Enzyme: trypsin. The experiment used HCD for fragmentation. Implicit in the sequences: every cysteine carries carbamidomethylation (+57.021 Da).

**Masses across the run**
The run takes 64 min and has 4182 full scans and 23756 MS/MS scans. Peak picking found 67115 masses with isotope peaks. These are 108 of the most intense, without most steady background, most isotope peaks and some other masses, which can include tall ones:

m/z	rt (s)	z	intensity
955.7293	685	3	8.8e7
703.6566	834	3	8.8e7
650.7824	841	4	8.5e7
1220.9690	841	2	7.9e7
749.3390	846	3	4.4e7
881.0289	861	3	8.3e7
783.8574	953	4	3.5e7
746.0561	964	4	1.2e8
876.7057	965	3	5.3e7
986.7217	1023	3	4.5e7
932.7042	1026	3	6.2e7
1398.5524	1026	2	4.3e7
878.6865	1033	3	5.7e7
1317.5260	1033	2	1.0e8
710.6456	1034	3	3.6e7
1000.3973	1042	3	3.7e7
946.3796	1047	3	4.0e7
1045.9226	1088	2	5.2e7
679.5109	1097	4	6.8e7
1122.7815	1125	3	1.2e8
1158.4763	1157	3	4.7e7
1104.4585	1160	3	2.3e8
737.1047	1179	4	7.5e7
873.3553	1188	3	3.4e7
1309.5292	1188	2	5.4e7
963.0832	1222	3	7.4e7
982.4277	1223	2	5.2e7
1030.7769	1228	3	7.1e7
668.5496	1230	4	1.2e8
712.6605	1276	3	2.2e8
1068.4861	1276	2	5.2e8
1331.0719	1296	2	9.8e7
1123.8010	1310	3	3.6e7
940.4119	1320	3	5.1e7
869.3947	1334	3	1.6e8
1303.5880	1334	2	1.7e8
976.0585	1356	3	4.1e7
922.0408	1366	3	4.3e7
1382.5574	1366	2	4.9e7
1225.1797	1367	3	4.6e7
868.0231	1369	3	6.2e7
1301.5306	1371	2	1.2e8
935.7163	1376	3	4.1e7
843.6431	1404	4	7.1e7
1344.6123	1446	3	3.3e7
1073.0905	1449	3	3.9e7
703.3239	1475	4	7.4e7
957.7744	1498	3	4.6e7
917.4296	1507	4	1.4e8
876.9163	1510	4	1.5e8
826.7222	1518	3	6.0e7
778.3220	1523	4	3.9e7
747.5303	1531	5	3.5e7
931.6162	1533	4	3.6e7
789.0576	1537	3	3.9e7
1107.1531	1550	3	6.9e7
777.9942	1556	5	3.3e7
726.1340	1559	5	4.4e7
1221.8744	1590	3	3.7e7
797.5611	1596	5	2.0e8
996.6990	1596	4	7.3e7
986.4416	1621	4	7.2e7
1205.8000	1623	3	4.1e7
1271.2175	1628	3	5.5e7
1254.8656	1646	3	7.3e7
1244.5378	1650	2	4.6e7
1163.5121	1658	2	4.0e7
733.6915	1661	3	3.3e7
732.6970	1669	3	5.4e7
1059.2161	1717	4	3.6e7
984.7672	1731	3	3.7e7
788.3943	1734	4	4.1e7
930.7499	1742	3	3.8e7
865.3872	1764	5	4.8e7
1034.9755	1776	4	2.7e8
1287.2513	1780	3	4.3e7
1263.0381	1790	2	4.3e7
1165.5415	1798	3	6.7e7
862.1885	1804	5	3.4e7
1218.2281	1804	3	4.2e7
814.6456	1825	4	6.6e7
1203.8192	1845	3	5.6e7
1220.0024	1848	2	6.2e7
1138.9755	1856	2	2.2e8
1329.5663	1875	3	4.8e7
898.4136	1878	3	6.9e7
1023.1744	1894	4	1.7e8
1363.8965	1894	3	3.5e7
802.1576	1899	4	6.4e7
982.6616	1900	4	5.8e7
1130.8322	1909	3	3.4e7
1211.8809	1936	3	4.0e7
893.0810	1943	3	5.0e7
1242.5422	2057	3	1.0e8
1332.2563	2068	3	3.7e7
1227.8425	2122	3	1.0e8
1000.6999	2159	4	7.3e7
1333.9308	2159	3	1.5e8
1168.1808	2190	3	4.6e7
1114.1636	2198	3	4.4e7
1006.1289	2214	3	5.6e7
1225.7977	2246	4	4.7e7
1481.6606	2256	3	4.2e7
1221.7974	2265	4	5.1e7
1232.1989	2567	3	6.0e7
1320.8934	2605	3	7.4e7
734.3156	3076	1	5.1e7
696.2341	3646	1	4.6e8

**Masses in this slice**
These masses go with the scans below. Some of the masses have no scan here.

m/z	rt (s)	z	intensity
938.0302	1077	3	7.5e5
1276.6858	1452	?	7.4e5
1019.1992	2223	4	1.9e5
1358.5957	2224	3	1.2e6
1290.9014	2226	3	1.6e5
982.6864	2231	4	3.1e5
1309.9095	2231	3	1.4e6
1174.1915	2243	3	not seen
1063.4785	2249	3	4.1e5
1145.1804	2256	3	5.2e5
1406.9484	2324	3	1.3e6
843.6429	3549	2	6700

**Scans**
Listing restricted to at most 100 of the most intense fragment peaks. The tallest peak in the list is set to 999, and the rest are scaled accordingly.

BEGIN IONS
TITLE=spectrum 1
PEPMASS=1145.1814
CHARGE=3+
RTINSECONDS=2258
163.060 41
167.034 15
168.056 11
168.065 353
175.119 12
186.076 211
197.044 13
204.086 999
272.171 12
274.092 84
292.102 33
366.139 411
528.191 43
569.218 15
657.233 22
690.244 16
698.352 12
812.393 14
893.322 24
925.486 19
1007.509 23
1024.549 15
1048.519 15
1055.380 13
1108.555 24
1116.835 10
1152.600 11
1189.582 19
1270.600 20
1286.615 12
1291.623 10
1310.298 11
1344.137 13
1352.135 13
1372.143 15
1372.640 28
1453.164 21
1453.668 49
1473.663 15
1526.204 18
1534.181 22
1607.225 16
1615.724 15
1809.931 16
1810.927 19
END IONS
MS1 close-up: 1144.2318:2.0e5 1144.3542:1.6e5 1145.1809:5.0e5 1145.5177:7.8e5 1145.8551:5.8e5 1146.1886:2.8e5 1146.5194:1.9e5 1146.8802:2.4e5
Putative peptide: LNDTTLQVLNTWYTK with an N-glycan of about 1623 Da, composition not settled, taking the precursor as the M+1 isotope peak (90%)
Assignments:
  698.352 y5
  812.393 y6
  925.486 y7
  1024.549 y8
  1152.600 y9
  1007.509 y8-NH3
  168.065 ox HexNAc-2H2O
  186.076 ox HexNAc-H2O
  204.086 ox HexNAc
  366.139 ox HexHexNAc
  528.191 ox Hex2HexNAc
  1108.555 Y2 2+
  1189.582 Y3 2+
  1270.600 Y4 2+
  1809.931 Y0
  1810.927 Y0 13C

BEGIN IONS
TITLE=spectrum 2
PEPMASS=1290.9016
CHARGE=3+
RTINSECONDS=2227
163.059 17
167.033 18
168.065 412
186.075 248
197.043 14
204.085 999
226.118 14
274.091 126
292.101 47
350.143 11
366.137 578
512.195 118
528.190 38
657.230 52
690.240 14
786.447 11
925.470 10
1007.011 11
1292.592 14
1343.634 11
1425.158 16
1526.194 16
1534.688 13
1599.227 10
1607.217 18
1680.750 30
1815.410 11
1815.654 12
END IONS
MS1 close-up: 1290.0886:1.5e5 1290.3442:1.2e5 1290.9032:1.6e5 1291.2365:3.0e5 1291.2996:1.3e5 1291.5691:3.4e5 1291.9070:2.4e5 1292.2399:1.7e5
Putative peptide: not identified

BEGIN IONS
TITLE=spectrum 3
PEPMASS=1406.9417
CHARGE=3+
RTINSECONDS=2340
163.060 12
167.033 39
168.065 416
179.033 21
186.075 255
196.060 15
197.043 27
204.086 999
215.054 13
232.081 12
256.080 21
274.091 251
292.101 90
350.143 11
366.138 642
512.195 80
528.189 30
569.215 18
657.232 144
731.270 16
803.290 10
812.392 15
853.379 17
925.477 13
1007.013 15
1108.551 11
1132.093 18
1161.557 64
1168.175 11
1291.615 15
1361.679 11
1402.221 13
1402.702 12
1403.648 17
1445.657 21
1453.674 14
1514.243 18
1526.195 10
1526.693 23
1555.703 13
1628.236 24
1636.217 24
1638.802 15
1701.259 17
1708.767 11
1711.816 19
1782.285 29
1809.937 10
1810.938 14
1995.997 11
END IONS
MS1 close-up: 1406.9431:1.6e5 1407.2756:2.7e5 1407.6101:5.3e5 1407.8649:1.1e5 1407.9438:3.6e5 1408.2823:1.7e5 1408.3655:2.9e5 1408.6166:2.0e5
Putative peptide: unassigned

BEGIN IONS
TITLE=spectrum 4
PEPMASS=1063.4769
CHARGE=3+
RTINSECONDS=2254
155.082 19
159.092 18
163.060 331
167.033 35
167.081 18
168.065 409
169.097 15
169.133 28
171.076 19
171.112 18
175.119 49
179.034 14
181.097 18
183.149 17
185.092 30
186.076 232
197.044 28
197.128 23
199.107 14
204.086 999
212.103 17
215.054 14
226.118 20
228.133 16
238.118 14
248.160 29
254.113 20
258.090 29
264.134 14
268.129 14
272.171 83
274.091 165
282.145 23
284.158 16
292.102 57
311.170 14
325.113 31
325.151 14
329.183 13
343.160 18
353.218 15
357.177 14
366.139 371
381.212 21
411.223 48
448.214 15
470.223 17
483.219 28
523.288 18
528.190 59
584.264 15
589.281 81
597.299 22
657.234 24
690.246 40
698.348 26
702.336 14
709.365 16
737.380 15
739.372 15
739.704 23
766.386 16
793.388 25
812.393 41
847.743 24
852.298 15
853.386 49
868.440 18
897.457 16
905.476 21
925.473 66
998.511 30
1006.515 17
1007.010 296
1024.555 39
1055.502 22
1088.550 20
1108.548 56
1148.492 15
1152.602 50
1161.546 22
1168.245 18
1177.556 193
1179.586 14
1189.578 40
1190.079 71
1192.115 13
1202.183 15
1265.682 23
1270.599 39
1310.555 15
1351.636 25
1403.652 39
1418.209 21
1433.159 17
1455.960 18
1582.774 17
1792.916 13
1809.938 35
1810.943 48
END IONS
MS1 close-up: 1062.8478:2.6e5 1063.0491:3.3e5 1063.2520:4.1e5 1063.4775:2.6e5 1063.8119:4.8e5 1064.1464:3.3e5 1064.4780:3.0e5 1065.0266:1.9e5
Putative peptide: LNDTTLQVLNTWYTK carrying about 1378 Da of N-glycan of unsettled composition (90%)
Assignments:
  248.160 y2
  411.223 y3
  597.299 y4
  698.348 y5
  812.393 y6
  925.473 y7
  1152.602 y9
  1265.682 y10
  228.133 b2
  343.160 b3
  325.151 b3-H2O
  868.440 b8-NH3
  168.065 ox HexNAc-2H2O
  186.076 ox HexNAc-H2O
  204.086 ox HexNAc
  366.139 ox HexHexNAc
  528.190 ox Hex2HexNAc
  739.372 Y2 3+
  793.388 Y3 3+
  905.476 Y0 2+
  1007.010 Y1 2+
  1108.548 Y2 2+
  1189.578 Y3 2+
  1270.599 Y4 2+
  1351.636 Y5 2+
  1809.938 Y0
  311.170 internal-LNT-H2O
  329.183 internal-LNT
  159.092 immonium W
  739.704 Y2 3+ 13C
  1190.079 Y3 2+ 13C
  1810.943 Y0 13C

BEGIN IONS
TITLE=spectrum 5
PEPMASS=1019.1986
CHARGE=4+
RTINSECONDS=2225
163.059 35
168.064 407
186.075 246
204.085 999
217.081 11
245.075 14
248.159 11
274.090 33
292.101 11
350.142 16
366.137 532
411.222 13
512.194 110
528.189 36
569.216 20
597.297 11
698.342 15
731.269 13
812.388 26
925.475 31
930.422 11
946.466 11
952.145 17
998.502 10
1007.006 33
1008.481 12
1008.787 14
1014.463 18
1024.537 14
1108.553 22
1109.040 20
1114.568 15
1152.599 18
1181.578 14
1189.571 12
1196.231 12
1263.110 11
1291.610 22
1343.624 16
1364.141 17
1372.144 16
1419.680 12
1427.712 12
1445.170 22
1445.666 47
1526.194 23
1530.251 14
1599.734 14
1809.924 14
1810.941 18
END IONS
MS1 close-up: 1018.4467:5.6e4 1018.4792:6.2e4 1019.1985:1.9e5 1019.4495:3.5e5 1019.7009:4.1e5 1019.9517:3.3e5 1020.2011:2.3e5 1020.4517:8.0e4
Putative peptide: LN[Glycan:HexNAc5Hex5Fuc1NeuAc1]DTTLQVLNTWYTK isolated at M+1 (90%)
Assignments:
  248.159 y2
  411.222 y3
  597.297 y4
  698.342 y5
  812.388 y6
  925.475 y7
  1024.537 y8
  1152.599 y9
  168.064 ox HexNAc-2H2O
  186.075 ox HexNAc-H2O
  204.085 ox HexNAc
  274.090 ox NeuAc-H2O
  292.101 ox NeuAc
  366.137 ox HexHexNAc
  512.194 ox HexHexNAcFuc
  528.189 ox Hex2HexNAc
  1007.006 Y1 2+
  1108.553 Y2 2+
  1181.578 Y2+Fuc 2+
  1189.571 Y3 2+
  1809.924 Y0
  217.081 internal-DT
  1810.941 Y0 13C

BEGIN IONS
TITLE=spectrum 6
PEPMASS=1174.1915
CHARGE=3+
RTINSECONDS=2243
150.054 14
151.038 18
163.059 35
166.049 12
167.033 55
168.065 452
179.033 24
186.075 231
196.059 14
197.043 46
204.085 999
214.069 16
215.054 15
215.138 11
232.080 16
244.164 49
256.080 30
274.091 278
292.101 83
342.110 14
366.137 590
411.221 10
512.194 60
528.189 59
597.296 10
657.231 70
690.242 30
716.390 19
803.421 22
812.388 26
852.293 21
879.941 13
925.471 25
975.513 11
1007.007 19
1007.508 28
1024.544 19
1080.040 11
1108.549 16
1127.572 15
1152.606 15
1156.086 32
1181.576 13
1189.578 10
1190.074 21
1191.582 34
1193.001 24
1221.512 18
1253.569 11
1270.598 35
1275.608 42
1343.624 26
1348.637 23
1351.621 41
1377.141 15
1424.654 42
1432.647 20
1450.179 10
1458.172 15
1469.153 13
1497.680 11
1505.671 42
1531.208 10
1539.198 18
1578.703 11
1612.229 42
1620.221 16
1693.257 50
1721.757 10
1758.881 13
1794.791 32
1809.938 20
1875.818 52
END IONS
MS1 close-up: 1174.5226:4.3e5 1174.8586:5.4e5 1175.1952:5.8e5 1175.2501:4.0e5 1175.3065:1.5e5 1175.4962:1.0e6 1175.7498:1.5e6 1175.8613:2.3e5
Putative peptide: LNDTTLQVLNTWYTK carrying about 1711 Da of N-glycan of unsettled composition (90%)
Assignments:
  411.221 y3
  597.296 y4
  812.388 y6
  925.471 y7
  1024.544 y8
  1152.606 y9
  1007.508 y8-NH3
  168.065 ox HexNAc-2H2O
  186.075 ox HexNAc-H2O
  204.085 ox HexNAc
  274.091 ox NeuAc-H2O
  292.101 ox NeuAc
  366.137 ox HexHexNAc
  528.189 ox Hex2HexNAc
  657.231 ox HexHexNAcNeuAc
  1007.007 Y1 2+
  1108.549 Y2 2+
  1189.578 Y3 2+
  1270.598 Y4 2+
  1351.621 Y5 2+
  1809.938 Y0
  215.138 internal-TL
  1190.074 Y3 2+ 13C

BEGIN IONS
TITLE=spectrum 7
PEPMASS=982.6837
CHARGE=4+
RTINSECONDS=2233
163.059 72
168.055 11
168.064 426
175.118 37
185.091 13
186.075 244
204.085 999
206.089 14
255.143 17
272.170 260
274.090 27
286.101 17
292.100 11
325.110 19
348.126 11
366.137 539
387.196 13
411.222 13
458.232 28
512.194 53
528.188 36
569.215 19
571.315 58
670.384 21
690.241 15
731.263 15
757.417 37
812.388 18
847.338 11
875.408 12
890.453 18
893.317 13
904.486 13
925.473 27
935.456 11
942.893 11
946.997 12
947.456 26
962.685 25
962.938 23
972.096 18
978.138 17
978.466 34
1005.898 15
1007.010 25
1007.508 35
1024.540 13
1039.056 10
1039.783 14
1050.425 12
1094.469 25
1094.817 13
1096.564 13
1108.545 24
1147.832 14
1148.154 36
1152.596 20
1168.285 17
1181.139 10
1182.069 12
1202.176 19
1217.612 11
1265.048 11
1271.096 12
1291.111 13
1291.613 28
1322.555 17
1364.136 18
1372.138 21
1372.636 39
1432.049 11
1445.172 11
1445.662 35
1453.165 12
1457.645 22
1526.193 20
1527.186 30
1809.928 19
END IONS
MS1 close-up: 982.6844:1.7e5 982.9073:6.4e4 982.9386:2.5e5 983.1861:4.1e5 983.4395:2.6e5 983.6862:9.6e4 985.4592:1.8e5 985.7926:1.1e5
Putative peptide: LNDTTLQVLNTWYTK, glycosylated (about 2118 Da of glycan, composition uncertain) (90%)
Assignments:
  411.222 y3
  812.388 y6
  925.473 y7
  1024.540 y8
  1152.596 y9
  1007.508 y8-NH3
  168.064 ox HexNAc-2H2O
  186.075 ox HexNAc-H2O
  204.085 ox HexNAc
  366.137 ox HexHexNAc
  512.194 ox HexHexNAcFuc
  528.188 ox Hex2HexNAc
  1007.010 Y1 2+
  1108.545 Y2 2+
  1809.928 Y0

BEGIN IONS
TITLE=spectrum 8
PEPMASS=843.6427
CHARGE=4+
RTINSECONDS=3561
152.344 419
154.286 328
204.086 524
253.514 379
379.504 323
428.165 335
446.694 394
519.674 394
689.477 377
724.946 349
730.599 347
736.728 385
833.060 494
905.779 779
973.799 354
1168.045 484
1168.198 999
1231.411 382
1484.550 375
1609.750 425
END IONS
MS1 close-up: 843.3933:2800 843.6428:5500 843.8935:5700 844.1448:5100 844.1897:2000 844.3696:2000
Putative peptide: no reliable match

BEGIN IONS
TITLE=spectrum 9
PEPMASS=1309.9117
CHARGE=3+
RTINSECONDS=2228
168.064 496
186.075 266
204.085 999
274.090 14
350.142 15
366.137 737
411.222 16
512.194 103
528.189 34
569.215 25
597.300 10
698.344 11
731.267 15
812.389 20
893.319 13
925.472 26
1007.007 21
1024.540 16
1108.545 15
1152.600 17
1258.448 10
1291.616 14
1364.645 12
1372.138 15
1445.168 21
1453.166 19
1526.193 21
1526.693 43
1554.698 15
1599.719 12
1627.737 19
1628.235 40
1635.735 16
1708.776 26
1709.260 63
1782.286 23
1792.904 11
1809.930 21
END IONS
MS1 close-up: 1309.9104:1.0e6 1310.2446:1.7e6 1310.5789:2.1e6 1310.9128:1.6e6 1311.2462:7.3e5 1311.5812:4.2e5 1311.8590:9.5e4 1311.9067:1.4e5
Putative peptide: LNDTTLQVLNTWYTK with an N-glycan of about 2118 Da, composition not settled (90%)
Assignments:
  411.222 y3
  597.300 y4
  698.344 y5
  812.389 y6
  925.472 y7
  1024.540 y8
  1152.600 y9
  168.064 ox HexNAc-2H2O
  186.075 ox HexNAc-H2O
  204.085 ox HexNAc
  366.137 ox HexHexNAc
  512.194 ox HexHexNAcFuc
  528.189 ox Hex2HexNAc
  1007.007 Y1 2+
  1108.545 Y2 2+
  1809.930 Y0

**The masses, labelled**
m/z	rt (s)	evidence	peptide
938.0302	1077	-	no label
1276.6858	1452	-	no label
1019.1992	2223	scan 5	LN[Glycan:HexNAc5Hex5Fuc1NeuAc1]DTTLQVLNTWYTK isolated at M+1
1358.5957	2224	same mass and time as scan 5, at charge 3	LN[Glycan:HexNAc5Hex5Fuc1NeuAc1]DTTLQVLNTWYTK isolated at M+1
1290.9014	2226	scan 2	no label
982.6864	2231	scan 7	LNDTTLQVLNTWYTK plus an N-glycan near 2118 Da; its composition is open
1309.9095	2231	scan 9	LNDTTLQVLNTWYTK, glycosylated (about 2118 Da of glycan, composition uncertain)
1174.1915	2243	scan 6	LNDTTLQVLNTWYTK carrying about 1711 Da of N-glycan of unsettled composition
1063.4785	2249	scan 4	LNDTTLQVLNTWYTK, glycosylated (about 1378 Da of glycan, composition uncertain)
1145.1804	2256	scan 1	LNDTTLQVLNTWYTK carrying about 1623 Da of N-glycan of unsettled composition, taking the precursor as the M+1 isotope peak
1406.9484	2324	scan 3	no label
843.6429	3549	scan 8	no label